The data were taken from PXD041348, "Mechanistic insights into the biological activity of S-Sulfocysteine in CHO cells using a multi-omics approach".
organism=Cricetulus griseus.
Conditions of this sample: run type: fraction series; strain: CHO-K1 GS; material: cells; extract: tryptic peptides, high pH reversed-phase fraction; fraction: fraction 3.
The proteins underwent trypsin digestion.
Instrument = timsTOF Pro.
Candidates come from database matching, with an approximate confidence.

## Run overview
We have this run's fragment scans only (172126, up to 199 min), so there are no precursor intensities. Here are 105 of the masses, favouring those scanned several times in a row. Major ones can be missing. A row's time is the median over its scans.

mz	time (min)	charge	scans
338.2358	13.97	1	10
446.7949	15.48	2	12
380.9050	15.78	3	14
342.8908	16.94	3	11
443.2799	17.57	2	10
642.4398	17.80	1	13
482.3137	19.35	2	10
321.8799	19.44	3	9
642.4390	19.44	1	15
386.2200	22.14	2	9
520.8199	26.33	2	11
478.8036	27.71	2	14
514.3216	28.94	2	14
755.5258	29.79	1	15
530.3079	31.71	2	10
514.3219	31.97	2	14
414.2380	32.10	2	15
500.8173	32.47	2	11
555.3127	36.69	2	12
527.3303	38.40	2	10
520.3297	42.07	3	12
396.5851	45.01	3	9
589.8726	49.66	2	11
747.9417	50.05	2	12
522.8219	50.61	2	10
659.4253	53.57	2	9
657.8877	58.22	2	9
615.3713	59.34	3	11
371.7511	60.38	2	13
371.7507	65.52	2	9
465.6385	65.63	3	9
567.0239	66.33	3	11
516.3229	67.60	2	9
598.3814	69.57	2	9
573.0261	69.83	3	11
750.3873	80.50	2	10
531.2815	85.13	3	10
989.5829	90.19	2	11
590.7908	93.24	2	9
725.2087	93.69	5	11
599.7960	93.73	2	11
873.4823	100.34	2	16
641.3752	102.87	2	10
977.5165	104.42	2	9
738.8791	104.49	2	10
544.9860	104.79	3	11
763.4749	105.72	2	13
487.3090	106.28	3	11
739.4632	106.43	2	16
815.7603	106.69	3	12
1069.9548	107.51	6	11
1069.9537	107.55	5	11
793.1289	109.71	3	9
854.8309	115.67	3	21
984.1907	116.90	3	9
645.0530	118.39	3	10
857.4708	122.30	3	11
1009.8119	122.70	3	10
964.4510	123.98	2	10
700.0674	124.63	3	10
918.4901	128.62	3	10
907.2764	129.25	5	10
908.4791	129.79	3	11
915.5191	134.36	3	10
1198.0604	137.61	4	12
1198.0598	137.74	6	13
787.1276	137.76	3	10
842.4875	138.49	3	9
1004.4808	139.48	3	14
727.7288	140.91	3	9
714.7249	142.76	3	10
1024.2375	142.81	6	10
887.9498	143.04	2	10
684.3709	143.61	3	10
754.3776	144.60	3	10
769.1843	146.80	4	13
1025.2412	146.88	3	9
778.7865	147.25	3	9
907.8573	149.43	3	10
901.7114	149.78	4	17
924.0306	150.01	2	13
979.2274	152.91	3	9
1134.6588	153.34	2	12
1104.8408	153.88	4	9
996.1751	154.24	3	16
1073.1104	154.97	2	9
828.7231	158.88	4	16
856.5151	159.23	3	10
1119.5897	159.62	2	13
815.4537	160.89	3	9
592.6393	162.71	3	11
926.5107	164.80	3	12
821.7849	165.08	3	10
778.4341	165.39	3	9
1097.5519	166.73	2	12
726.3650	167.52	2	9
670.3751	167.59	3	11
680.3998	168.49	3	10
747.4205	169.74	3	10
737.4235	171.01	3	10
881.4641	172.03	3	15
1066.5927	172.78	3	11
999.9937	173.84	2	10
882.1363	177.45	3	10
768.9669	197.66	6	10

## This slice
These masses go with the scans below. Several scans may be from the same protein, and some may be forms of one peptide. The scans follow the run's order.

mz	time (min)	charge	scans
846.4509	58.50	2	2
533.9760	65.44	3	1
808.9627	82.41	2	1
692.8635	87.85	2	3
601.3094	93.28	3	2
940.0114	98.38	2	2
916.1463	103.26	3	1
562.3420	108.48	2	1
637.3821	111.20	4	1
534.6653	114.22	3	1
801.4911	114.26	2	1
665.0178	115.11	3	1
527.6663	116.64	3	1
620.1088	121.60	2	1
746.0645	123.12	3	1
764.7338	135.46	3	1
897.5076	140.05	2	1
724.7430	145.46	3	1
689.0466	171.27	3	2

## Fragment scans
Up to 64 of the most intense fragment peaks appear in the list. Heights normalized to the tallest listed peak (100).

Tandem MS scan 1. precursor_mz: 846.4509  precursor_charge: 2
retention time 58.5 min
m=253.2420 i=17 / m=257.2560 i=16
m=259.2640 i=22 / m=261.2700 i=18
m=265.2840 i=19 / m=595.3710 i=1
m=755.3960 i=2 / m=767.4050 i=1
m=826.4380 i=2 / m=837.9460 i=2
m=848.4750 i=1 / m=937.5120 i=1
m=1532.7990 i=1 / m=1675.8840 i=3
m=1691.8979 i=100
Peak assignments: 595.3710 y_3; 755.3960 y_4; 767.4050 b_4; 826.4380 y_5; 837.9460 precursor-17^2; 848.4750 b_5-18; 937.5120 b_6; 1691.8979 precursor
First choice: (tmtpro)-NGQYVAC(cam)GSK(tmtpro) (confidence 0.90)
From: U3 small nucleolar RNA-associated protein 18 homolog (Utp18, A0A9J7JTS5)

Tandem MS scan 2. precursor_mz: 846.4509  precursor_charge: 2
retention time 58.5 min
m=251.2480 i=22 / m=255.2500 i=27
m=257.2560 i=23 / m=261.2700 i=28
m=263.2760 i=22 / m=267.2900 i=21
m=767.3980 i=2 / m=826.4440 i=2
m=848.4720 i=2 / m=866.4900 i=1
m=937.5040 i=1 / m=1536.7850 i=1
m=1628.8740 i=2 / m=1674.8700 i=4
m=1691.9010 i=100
The same precursor as scan 1 and at about the same time. The peaks in common include that scan's b_4, b_6 and y_5.
Peak assignments: 767.3980 b_4; 826.4440 y_5; 848.4720 b_5-18; 937.5040 b_6; 1691.9010 precursor
First choice: (tmtpro)-NGQYVAC(cam)GSK(tmtpro) (confidence 0.90)
From: U3 small nucleolar RNA-associated protein 18 homolog (Utp18, A0A9J7JTS5)

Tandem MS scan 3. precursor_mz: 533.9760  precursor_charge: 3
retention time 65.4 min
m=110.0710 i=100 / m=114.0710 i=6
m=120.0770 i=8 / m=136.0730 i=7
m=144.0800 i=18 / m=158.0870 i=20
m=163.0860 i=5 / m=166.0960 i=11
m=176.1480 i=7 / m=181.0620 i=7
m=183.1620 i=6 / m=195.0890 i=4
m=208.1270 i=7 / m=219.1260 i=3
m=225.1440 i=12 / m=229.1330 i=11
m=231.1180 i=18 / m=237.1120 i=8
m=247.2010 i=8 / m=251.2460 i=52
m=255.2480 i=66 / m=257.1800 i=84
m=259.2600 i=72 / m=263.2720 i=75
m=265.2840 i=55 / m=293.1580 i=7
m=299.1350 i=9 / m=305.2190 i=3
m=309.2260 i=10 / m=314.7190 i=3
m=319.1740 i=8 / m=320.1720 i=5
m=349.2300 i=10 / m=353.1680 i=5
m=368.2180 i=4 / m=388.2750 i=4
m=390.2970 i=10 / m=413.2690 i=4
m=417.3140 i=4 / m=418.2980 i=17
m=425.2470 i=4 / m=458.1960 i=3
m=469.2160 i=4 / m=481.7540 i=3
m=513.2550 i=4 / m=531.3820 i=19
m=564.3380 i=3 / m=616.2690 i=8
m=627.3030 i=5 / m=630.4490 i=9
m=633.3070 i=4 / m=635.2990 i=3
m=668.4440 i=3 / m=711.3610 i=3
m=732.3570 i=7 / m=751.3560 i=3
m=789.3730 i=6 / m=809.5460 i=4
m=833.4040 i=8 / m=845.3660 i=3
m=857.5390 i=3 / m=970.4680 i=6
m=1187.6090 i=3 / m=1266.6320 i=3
Peak assignments: 110.0710 immonium H; 418.2980 b_1; 531.3820 b_2; 616.2690 y_5-17; 630.4490 b_3; 732.3570 y_6; 833.4040 y_7; 970.4680 y_8
First choice: (tmtpro)-IIVHTVQSQDR (confidence 0.99)
From: Inhibitor of nuclear factor kappa-B kinase subunit alpha (H671_3g8863, A0A061IAM0)

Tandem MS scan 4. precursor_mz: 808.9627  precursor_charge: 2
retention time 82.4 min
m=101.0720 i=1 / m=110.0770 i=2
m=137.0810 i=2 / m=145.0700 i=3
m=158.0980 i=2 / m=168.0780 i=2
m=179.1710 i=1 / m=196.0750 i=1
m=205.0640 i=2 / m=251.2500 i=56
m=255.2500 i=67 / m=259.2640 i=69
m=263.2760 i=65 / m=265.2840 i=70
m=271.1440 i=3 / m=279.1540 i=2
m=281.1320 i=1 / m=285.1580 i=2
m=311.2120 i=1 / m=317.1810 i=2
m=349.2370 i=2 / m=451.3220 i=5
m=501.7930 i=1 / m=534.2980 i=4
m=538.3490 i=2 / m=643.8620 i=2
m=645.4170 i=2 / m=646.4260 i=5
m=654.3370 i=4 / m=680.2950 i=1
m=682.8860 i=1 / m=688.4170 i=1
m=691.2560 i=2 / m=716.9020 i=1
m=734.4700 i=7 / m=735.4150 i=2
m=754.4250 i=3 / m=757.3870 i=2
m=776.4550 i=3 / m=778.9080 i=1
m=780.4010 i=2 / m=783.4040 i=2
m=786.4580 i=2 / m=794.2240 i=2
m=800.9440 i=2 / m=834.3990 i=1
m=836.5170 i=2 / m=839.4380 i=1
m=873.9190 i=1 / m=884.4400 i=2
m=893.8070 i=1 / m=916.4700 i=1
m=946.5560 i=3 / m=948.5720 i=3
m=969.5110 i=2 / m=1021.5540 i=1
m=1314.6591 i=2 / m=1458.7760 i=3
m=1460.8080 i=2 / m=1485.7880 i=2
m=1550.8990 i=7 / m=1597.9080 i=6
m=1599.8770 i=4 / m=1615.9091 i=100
Peak assignments: 101.0720 immonium Q; 451.3220 y_1; 538.3490 y_2; 654.3370 b_3; 734.4700 y_4; 946.5560 y_6-17
First choice: (tmtpro)-SFDQTPVSK(tmtpro) (confidence 0.30) or none of these (confidence 0.70)
From: Arf-GAP with Rho-GAP domain, ANK repeat and PH domain-containing protein 3 (Arap3, A0A8C2MQB4), if the peptide is right

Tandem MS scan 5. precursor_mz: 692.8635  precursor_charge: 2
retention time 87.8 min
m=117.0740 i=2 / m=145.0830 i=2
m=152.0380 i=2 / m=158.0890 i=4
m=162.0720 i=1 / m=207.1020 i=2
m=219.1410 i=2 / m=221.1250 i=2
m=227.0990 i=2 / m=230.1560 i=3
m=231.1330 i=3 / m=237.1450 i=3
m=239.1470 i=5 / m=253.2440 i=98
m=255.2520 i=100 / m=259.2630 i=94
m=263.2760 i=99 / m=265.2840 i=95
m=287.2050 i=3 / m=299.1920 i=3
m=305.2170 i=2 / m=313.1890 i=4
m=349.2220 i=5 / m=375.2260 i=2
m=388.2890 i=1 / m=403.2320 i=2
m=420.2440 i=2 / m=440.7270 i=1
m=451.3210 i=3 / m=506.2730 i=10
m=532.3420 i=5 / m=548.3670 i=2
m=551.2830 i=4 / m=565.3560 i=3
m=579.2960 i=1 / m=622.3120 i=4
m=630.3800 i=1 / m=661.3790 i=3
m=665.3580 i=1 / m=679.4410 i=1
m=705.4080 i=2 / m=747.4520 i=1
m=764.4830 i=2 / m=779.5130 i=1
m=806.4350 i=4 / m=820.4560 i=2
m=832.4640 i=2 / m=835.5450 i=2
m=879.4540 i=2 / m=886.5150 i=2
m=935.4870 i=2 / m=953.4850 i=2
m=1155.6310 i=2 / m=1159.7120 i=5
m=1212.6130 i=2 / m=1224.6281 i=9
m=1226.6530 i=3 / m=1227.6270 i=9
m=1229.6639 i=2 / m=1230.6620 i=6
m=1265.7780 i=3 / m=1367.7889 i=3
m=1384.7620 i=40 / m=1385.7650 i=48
Peak assignments: 305.2170 tag ion; 506.2730 y_4; 532.3420 b_2; 879.4540 b_5
First choice: (tmtpro)-VQTMDFSPR (confidence 0.90)
From: U3 small nucleolar RNA-associated protein 18 homolog (Utp18, A0A9J7JTS5)

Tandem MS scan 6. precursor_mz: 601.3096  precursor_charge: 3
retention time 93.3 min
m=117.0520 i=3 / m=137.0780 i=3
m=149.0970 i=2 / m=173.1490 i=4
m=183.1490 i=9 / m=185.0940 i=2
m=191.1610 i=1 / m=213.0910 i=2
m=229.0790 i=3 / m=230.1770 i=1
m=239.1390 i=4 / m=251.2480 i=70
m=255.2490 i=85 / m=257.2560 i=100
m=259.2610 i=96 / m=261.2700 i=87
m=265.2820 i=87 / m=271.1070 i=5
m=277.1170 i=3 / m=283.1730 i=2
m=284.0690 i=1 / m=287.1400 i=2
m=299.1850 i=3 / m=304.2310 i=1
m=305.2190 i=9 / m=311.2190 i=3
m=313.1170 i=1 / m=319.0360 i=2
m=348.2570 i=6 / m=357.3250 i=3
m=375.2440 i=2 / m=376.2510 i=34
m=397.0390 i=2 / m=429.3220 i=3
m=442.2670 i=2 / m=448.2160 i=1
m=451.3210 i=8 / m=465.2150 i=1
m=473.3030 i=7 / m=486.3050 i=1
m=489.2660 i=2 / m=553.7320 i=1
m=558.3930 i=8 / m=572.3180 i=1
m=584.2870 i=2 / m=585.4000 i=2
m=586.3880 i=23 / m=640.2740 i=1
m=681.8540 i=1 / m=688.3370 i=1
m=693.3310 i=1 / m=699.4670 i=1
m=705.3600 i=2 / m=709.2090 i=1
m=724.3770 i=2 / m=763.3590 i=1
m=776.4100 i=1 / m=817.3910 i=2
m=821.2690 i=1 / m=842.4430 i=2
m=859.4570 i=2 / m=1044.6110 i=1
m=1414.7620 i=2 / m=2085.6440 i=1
Peak assignments: none made
First choice: no reliable match

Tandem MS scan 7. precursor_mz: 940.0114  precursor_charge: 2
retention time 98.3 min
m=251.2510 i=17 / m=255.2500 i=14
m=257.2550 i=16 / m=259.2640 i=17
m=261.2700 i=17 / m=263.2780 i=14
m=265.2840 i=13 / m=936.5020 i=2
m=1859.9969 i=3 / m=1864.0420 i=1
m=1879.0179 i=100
Peak assignments: 936.5020 y_6; 1879.0179 precursor
First choice: (tmtpro)-SGYFALGNEQGK(tmtpro) (confidence 0.60) or none of these (confidence 0.40)
From: U3 small nucleolar RNA-associated protein 18 homolog (Utp18, A0A9J7JTS5), if the peptide is right

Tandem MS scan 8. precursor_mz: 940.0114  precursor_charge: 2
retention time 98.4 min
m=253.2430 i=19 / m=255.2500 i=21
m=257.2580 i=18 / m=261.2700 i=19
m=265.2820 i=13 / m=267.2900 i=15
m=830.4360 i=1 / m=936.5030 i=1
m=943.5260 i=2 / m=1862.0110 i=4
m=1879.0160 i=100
Peak assignments: 830.4360 b_5; 936.5030 y_6; 943.5260 b_6; 1879.0160 precursor
First choice: (tmtpro)-SGYFALGNEQGK(tmtpro) (confidence 0.60) or none of these (confidence 0.40)
From: U3 small nucleolar RNA-associated protein 18 homolog (Utp18, A0A9J7JTS5), if the peptide is right

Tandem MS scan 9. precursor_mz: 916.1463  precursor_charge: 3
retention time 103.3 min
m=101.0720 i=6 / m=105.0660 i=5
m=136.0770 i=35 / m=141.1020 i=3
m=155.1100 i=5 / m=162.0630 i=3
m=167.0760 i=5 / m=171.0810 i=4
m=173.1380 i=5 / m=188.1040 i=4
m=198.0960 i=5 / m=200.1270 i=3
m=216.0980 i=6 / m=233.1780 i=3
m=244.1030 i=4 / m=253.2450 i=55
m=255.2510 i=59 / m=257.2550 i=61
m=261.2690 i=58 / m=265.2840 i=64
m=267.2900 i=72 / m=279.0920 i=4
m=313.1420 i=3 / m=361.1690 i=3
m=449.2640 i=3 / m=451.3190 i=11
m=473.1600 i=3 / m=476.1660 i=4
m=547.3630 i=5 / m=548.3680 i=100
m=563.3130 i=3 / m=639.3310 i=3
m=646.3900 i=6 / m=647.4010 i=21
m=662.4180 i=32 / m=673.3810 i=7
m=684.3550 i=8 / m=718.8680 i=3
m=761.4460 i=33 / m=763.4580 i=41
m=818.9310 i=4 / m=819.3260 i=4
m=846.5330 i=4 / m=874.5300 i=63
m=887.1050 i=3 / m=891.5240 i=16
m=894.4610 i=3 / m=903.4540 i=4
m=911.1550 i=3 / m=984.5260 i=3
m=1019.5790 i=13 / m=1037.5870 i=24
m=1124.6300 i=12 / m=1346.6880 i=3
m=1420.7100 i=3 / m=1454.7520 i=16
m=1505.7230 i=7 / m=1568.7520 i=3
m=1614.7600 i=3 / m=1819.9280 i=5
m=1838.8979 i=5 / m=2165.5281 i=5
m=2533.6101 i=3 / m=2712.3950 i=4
Peak assignments: 101.0720 immonium Q; 136.0770 immonium Y; 188.1040 internal SQ-28; 216.0980 internal SQ; 449.2640 b_2; 451.3190 y_1; 548.3680 y_2; 647.4010 b_4; 662.4180 y_3; 761.4460 b_5; 763.4580 y_4; 846.5330 a_6; 874.5300 b_6; 891.5240 y_5; 1019.5790 y_6; 1037.5870 b_7; 1124.6300 b_8; 1454.7520 b_11; 1614.7600 b_12; 1838.8979 b_14-17
First choice: (tmtpro)-SGVVNIYSQDSC(cam)LQQTNPK(tmtpro) (confidence 0.99)
From: U3 small nucleolar RNA-associated protein 18 homolog (Utp18, A0A9J7JTS5)

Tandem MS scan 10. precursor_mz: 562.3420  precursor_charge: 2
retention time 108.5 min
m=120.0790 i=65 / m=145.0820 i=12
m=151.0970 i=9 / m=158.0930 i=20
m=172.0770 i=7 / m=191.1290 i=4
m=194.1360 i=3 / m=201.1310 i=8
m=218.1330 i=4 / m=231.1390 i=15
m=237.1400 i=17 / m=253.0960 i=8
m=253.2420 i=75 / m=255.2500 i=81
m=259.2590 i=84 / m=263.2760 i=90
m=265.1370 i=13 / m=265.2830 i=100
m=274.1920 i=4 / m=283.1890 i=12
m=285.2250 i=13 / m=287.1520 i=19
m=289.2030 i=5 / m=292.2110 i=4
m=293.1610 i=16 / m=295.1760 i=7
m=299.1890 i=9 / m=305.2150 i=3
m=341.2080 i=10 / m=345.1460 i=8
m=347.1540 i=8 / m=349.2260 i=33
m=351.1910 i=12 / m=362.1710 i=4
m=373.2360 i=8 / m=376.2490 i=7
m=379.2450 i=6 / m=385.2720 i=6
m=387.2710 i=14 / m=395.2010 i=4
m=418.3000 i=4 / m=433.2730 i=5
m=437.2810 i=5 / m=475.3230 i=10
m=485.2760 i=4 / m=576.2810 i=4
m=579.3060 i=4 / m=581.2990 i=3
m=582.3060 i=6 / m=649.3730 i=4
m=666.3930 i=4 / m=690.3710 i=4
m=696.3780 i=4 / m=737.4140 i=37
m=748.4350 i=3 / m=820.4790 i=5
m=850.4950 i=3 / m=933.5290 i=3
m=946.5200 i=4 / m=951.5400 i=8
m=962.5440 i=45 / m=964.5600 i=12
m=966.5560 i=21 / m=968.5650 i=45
Peak assignments: none made
First choice: no peptide assigned

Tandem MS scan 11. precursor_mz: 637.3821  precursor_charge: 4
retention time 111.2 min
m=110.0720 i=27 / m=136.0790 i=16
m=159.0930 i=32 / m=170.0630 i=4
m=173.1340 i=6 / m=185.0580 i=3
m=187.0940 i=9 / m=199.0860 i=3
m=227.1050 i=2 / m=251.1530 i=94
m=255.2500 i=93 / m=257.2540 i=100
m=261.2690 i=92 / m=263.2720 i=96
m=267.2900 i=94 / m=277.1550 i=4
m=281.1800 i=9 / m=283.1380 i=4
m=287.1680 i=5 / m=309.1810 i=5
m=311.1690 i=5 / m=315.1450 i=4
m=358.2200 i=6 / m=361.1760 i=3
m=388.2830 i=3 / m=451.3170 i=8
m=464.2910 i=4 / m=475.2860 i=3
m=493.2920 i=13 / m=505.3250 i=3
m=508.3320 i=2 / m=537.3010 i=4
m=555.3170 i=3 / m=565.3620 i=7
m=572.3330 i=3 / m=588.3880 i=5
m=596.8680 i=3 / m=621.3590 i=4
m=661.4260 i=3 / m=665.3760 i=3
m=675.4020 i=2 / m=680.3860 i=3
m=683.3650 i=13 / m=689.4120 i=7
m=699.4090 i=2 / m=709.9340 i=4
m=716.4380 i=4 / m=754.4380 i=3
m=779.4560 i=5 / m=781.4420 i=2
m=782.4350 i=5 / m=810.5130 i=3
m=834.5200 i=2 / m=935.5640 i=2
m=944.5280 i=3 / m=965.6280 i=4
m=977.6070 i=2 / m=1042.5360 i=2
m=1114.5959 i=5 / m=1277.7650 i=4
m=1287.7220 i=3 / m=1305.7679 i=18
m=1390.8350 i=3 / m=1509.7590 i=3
Peak assignments: 110.0720 immonium H; 451.3170 y_1; 505.3250 a_2; 508.3320 y_2; 565.3620 y_3; 680.3860 b_13^3; 699.4090 b_14^3; 709.9340 b_7^2; 779.4560 y_5; 782.4350 y_12-18^2; 965.6280 b_3; 1277.7650 a_6; 1305.7679 b_6
First choice: (tmtpro)-DLK(tmtpro)PENIVLHDVGGK(tmtpro) (confidence 0.90)
From: Inhibitor of nuclear factor kappa-B kinase subunit alpha (H671_3g8863, A0A061IAM0)

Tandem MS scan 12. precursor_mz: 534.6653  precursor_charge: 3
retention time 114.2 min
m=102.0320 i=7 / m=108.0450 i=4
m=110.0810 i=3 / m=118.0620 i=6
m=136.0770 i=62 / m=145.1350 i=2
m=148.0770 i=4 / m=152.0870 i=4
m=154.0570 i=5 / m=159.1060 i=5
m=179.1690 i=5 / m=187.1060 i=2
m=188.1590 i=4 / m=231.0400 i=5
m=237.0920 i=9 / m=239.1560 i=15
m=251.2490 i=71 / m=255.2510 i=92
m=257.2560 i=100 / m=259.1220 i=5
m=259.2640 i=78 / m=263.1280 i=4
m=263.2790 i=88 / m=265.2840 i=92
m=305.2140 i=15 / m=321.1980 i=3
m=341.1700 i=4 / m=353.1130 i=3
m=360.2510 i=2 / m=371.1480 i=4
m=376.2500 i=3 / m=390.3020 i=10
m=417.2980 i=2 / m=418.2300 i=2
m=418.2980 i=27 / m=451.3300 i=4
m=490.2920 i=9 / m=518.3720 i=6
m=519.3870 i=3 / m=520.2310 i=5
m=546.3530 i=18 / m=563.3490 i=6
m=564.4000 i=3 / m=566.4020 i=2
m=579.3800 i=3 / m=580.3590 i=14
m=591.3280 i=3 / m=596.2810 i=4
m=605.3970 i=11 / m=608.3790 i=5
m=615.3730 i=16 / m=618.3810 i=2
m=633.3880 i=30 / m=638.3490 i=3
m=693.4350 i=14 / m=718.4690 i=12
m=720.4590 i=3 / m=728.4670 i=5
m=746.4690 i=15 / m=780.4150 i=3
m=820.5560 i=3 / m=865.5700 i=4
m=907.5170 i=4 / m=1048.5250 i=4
Peak assignments: 136.0770 immonium Y; 305.2140 tag ion; 390.3020 a_1; 418.2980 b_1; 546.3530 b_2; 580.3590 y_2; 605.3970 a_3; 615.3730 b_3-18; 633.3880 b_3; 693.4350 y_3; 718.4690 a_4; 728.4670 b_4-18; 746.4690 b_4
First choice: (tmtpro)-IQSIYLEK(tmtpro) (confidence 0.98)
From: U3 small nucleolar RNA-associated protein 18 homolog (Utp18, A0A9J7JTS5)

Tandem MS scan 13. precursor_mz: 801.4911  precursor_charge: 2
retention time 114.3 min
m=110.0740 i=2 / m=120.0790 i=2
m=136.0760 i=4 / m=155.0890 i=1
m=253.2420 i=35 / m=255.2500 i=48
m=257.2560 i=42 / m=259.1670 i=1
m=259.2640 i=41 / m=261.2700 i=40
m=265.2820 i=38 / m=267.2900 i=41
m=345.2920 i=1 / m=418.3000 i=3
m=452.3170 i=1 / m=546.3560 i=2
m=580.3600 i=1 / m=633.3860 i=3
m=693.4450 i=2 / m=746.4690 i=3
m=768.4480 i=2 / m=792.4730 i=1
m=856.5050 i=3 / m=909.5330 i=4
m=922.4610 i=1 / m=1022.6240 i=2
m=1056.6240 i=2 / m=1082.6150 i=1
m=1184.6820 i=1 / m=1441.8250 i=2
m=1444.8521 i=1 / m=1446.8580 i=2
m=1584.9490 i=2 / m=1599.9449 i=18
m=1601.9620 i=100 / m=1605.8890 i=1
The same neutral mass as scan 12, in a different charge state and at about the same time. Shared peaks include scan 12's b_1, b_2, b_3, b_4, y_2 and y_3.
Peak assignments: 136.0760 immonium Y; 418.3000 b_1; 546.3560 b_2; 580.3600 y_2; 633.3860 b_3; 693.4450 y_3; 746.4690 b_4; 792.4730 precursor-18^2; 856.5050 y_4; 909.5330 b_5; 1022.6240 b_6; 1056.6240 y_6; 1184.6820 y_7; 1601.9620 precursor
First choice: (tmtpro)-IQSIYLEK(tmtpro) (confidence 0.90)
From: U3 small nucleolar RNA-associated protein 18 homolog (Utp18, A0A9J7JTS5)

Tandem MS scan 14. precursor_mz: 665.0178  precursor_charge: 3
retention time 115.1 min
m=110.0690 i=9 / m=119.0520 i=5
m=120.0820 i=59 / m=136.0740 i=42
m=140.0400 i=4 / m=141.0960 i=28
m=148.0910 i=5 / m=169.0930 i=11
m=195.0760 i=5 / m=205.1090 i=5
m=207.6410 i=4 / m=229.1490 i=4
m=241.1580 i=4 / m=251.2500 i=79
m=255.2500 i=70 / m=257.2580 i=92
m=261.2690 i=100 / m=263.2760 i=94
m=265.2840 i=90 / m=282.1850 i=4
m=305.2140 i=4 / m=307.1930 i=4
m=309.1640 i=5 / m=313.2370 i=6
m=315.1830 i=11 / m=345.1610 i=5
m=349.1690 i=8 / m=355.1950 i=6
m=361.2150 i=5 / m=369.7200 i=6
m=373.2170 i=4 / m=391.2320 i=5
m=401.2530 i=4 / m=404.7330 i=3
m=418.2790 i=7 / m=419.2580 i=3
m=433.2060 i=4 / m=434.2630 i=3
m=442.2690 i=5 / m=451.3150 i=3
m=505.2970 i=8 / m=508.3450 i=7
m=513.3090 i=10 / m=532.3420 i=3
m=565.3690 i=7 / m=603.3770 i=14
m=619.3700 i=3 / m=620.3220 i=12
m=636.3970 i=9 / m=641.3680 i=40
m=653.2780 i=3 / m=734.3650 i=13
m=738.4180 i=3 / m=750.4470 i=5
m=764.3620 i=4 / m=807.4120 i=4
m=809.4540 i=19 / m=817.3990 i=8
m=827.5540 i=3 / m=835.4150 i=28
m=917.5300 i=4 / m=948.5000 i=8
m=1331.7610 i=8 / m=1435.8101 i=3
Peak assignments: 120.0820 immonium F; 305.2140 tag ion; 434.2630 b_1; 451.3150 y_1; 505.2970 b_2; 508.3450 y_2; 619.3700 y_3-17; 620.3220 b_3; 636.3970 y_3; 734.3650 b_4; 817.3990 b_5-18; 835.4150 b_5; 948.5000 b_6
First choice: (tmtpro)-EADNTIMFMQGK(tmtpro) (confidence 0.99)
From: Inhibitor of nuclear factor kappa-B kinase subunit alpha (H671_3g8863, A0A061IAM0)

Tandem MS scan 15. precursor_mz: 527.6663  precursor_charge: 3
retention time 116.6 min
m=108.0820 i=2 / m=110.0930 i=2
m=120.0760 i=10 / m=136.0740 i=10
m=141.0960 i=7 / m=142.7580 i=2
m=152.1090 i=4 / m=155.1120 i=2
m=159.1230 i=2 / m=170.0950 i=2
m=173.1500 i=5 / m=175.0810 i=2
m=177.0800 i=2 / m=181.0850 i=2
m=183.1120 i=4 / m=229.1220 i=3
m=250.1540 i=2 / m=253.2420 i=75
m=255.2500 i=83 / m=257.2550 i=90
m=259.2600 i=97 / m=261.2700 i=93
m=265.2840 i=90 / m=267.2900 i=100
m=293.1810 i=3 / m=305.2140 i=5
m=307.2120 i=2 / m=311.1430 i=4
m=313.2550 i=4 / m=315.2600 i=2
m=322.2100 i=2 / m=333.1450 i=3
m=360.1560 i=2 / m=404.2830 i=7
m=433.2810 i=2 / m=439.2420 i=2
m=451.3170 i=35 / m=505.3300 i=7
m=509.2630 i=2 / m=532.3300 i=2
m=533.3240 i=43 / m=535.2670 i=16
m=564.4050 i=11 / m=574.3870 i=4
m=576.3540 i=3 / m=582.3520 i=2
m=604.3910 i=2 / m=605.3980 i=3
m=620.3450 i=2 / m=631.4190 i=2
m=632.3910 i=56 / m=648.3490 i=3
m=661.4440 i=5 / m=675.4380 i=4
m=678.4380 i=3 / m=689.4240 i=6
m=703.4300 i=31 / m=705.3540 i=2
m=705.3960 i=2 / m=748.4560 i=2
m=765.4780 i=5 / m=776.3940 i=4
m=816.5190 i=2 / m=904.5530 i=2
Peak assignments: 305.2140 tag ion; 404.2830 b_1; 451.3170 y_1; 505.3300 a_2; 533.3240 b_2; 564.4050 y_2; 604.3910 a_3; 632.3910 b_3; 675.4380 a_4; 678.4380 y_3; 703.4300 b_4; 748.4560 y_4-17; 765.4780 y_4; 816.5190 b_5
First choice: (tmtpro)-VEVALSNIK(tmtpro) (confidence 0.99)
From: Inhibitor of nuclear factor kappa-B kinase subunit alpha (H671_3g8863, A0A061IAM0)

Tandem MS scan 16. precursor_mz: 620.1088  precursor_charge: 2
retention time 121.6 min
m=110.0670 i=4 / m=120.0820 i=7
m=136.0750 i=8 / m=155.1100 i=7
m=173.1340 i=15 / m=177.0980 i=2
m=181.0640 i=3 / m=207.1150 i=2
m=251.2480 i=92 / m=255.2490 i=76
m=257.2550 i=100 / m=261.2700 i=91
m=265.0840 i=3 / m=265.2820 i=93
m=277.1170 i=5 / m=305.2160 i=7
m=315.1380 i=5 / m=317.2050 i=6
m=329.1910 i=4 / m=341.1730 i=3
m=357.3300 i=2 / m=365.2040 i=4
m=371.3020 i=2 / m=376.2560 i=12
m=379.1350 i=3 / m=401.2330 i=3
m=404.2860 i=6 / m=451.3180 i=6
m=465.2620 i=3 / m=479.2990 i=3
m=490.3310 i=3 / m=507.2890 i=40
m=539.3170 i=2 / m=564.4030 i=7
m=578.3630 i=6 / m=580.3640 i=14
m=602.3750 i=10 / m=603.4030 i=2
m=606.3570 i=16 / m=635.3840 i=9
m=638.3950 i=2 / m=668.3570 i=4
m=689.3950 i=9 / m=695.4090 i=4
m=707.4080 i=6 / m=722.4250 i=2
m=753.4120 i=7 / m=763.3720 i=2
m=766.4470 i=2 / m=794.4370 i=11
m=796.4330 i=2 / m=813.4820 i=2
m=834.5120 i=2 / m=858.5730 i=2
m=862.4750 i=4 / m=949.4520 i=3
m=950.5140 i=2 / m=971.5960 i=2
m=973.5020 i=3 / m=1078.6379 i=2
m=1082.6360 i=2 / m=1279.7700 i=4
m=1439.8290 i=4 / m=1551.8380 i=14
Peak assignments: none made
First choice: unidentified

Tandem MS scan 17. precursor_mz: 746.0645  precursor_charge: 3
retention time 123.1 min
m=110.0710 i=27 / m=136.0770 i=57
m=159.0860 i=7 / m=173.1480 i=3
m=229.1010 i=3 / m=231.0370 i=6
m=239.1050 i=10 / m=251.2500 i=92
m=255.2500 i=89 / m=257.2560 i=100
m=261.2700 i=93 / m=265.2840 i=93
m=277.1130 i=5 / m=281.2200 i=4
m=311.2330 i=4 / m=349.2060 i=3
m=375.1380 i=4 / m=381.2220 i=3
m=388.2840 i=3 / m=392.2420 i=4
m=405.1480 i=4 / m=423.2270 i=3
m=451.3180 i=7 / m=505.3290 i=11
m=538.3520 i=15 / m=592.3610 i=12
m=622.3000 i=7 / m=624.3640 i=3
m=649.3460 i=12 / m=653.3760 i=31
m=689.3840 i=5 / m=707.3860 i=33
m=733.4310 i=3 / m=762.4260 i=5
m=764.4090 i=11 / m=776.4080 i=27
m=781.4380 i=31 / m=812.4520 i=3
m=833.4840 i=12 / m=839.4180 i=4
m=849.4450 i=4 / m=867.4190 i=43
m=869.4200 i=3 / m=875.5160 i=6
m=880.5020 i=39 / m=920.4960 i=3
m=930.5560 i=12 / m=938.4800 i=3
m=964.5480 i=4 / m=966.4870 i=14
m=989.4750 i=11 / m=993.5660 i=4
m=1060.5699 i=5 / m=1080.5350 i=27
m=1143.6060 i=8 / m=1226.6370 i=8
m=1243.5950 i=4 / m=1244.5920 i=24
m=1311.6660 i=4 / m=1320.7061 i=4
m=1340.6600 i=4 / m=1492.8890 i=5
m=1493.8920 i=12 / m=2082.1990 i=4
Peak assignments: 136.0770 immonium Y; 392.2420 b_1; 451.3180 y_1; 505.3290 b_2; 538.3520 y_2; 592.3610 b_3; 653.3760 y_3; 689.3840 b_4-18; 707.3860 b_4; 764.4090 y_4-17; 781.4380 y_4; 839.4180 a_5; 867.4190 b_5; 880.5020 y_5; 966.4870 b_6; 1080.5350 b_7; 1243.5950 b_8
First choice: (tmtpro)-SLSDC(cam)VNYIVQDSK(tmtpro) (confidence 0.99)
From: Inhibitor of nuclear factor kappa-B kinase subunit alpha (H671_3g8863, A0A061IAM0)

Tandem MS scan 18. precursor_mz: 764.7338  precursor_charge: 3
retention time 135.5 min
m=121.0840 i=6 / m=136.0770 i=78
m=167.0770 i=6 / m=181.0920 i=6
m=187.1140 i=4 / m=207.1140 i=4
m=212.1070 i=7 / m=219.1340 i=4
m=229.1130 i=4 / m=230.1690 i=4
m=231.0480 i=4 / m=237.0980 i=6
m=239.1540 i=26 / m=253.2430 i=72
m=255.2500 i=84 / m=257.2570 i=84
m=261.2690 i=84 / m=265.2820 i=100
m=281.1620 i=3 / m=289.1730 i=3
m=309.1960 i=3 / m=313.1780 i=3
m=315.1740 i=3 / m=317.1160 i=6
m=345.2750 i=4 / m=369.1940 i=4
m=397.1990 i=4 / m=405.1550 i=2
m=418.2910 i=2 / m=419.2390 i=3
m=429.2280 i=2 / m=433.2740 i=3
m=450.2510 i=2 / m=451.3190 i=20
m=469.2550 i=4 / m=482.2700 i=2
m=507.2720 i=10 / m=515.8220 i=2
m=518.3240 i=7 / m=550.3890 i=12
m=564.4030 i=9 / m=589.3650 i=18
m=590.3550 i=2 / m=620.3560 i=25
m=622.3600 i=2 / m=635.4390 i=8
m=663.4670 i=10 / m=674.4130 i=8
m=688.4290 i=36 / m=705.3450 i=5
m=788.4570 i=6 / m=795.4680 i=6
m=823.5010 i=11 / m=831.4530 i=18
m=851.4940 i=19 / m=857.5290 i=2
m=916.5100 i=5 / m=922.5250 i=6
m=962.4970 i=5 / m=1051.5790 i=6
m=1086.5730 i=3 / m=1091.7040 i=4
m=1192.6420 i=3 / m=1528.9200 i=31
Peak assignments: 451.3190 y_1; 507.2720 b_2; 564.4030 y_2; 620.3560 b_3; 635.4390 y_3; 795.4680 y_4; 831.4530 b_5; 962.4970 b_6
First choice: (tmtpro)-SDIPNMFVDSSC(cam)ALK(tmtpro) (confidence 0.90)
From: Inhibitor of nuclear factor kappa-B kinase subunit alpha (H671_3g8863, A0A061IAM0)

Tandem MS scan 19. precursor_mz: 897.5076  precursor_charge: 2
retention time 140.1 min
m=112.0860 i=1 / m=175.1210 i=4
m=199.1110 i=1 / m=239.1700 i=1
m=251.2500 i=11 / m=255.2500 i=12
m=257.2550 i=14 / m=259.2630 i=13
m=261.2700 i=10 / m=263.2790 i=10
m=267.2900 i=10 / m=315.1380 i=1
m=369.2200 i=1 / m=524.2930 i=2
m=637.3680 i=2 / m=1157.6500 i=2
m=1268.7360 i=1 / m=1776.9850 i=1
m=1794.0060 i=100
Peak assignments: 112.0860 immonium R-17; 175.1210 y_1; 637.3680 b_3; 1157.6500 y_11; 1794.0060 precursor
First choice: (tmtpro)-AFNPTTEILAVASR (confidence 0.60) or none of these (confidence 0.40)
From: U3 small nucleolar RNA-associated protein 18 homolog (Utp18, A0A9J7JTS5), if the peptide is right

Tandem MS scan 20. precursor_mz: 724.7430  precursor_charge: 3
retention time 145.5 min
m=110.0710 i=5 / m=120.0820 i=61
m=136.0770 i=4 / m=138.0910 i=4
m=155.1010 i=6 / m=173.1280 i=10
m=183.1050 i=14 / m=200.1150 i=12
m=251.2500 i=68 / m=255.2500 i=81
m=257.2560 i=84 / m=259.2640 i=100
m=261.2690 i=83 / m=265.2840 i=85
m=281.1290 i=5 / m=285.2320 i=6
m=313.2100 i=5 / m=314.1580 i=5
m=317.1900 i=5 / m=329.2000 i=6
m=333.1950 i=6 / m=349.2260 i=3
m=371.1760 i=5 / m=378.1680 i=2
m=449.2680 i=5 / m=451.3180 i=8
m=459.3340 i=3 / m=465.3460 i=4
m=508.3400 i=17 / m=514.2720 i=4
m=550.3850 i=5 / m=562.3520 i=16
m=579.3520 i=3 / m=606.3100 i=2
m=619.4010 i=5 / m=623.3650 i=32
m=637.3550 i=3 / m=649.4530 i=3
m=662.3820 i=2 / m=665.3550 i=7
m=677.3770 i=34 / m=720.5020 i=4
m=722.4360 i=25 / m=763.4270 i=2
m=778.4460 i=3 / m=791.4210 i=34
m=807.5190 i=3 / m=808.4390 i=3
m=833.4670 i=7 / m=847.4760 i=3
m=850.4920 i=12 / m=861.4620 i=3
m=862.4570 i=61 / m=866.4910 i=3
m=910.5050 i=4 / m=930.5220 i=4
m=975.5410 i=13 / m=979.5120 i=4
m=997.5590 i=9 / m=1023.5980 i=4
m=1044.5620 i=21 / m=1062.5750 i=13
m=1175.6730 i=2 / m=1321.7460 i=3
Peak assignments: 120.0820 immonium F; 449.2680 b_2; 451.3180 y_1; 508.3400 y_2; 562.3520 b_3; 623.3650 y_3; 677.3770 b_4; 722.4360 y_4; 763.4270 a_5; 791.4210 b_5; 833.4670 y_5-17; 850.4920 y_5; 862.4570 b_6; 975.5410 b_7; 997.5590 y_6; 1044.5620 b_8-18; 1062.5750 b_8
First choice: (tmtpro)-SGIDNAISLFQVDGK(tmtpro) (confidence 0.99)
From: U3 small nucleolar RNA-associated protein 18 homolog (Utp18, A0A9J7JTS5)

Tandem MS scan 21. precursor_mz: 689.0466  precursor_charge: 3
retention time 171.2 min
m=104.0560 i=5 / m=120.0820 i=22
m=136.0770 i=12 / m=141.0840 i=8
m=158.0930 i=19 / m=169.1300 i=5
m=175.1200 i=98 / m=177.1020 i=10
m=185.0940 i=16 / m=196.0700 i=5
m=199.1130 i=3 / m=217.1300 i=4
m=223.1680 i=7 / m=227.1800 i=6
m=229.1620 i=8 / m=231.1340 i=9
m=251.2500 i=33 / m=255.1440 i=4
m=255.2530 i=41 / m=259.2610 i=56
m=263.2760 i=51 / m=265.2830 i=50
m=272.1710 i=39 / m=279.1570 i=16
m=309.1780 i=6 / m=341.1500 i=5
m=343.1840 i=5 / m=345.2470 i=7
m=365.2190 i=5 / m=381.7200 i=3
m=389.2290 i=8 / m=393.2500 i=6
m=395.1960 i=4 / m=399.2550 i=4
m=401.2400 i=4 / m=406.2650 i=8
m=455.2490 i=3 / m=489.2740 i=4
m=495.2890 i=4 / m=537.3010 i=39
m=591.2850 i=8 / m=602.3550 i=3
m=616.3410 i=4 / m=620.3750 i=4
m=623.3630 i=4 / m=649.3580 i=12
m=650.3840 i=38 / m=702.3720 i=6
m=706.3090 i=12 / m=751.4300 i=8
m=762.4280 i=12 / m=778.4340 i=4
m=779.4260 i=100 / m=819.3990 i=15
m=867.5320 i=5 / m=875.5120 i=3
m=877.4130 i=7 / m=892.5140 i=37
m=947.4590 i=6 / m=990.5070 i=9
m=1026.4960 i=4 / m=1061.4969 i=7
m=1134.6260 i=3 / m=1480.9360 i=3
Peak assignments: 158.0930 y_1-17; 175.1200 y_1; 406.2650 a_1; 489.2740 y_5; 602.3550 y_6; 649.3580 b_3; 762.4280 b_4; 875.5120 b_5; 877.4130 y_8; 990.5070 y_9
First choice: (tmtpro)-ESQILSLLC(cam)DIGSGIR (confidence 0.98)
From: Inhibitor of nuclear factor kappa-B kinase subunit alpha (H671_3g8863, A0A061IAM0)
Probable co-eluting peptide: (tmtpro)-TMLELINQLDGFDPR (3+, m/z 689.37): 272.1710 y_2; 537.3010 b_2; 591.2850 y_5; 650.3840 b_3; 706.3090 y_6; 779.4260 b_4; 819.3990 y_7; 892.5140 b_5; 947.4590 y_8; 1061.4969 y_9

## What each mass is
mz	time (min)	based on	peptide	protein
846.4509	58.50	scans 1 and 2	(tmtpro)-NGQYVAC(cam)GSK(tmtpro)	Utp18
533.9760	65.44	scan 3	(tmtpro)-IIVHTVQSQDR	Inhibitor of nuclear factor kappa-B kinase subunit alpha (A0A061IAM0)
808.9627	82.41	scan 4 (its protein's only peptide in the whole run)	(tmtpro)-SFDQTPVSK(tmtpro) (only a guess)	Arap3, if the peptide is right (rests on one peptide)
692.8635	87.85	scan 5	(tmtpro)-VQTMDFSPR	Utp18
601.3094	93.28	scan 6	unknown	-
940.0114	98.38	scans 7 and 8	(tmtpro)-SGYFALGNEQGK(tmtpro) (uncertain)	Utp18, if the peptide is right
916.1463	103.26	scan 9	(tmtpro)-SGVVNIYSQDSC(cam)LQQTNPK(tmtpro)	Utp18
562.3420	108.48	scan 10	unknown	-
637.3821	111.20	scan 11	(tmtpro)-DLK(tmtpro)PENIVLHDVGGK(tmtpro)	Inhibitor of nuclear factor kappa-B kinase subunit alpha (A0A061IAM0)
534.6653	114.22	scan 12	(tmtpro)-IQSIYLEK(tmtpro)	Utp18
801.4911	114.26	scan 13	(tmtpro)-IQSIYLEK(tmtpro)	Utp18
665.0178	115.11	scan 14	(tmtpro)-EADNTIMFMQGK(tmtpro)	Inhibitor of nuclear factor kappa-B kinase subunit alpha (A0A061IAM0)
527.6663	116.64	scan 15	(tmtpro)-VEVALSNIK(tmtpro)	Inhibitor of nuclear factor kappa-B kinase subunit alpha (A0A061IAM0)
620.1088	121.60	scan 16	unknown	-
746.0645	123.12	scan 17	(tmtpro)-SLSDC(cam)VNYIVQDSK(tmtpro)	Inhibitor of nuclear factor kappa-B kinase subunit alpha (A0A061IAM0)
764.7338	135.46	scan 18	(tmtpro)-SDIPNMFVDSSC(cam)ALK(tmtpro)	Inhibitor of nuclear factor kappa-B kinase subunit alpha (A0A061IAM0)
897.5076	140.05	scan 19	(tmtpro)-AFNPTTEILAVASR (uncertain)	Utp18, if the peptide is right
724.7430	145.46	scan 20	(tmtpro)-SGIDNAISLFQVDGK(tmtpro)	Utp18
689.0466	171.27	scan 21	(tmtpro)-ESQILSLLC(cam)DIGSGIR	Inhibitor of nuclear factor kappa-B kinase subunit alpha (A0A061IAM0)

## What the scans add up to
- Scans 1, 2, 5, 9, 12, 13 and 20: 5 peptides of U3 small nucleolar RNA-associated protein 18 homolog (Utp18, A0A9J7JTS5). These scans cover residues 284-298, 303-310, 451-479 and 539-547 of its 571 residues. Scans 7, 8 and 19 may belong here too.
- Scans 3, 11, 14, 15, 17, 18 and 21: 7 peptides of Inhibitor of nuclear factor kappa-B kinase subunit alpha (H671_3g8863, A0A061IAM0). These scans cover residues 62-77, 88-102, 346-359, 533-543, 569-589 and 841-855 of its 888 residues.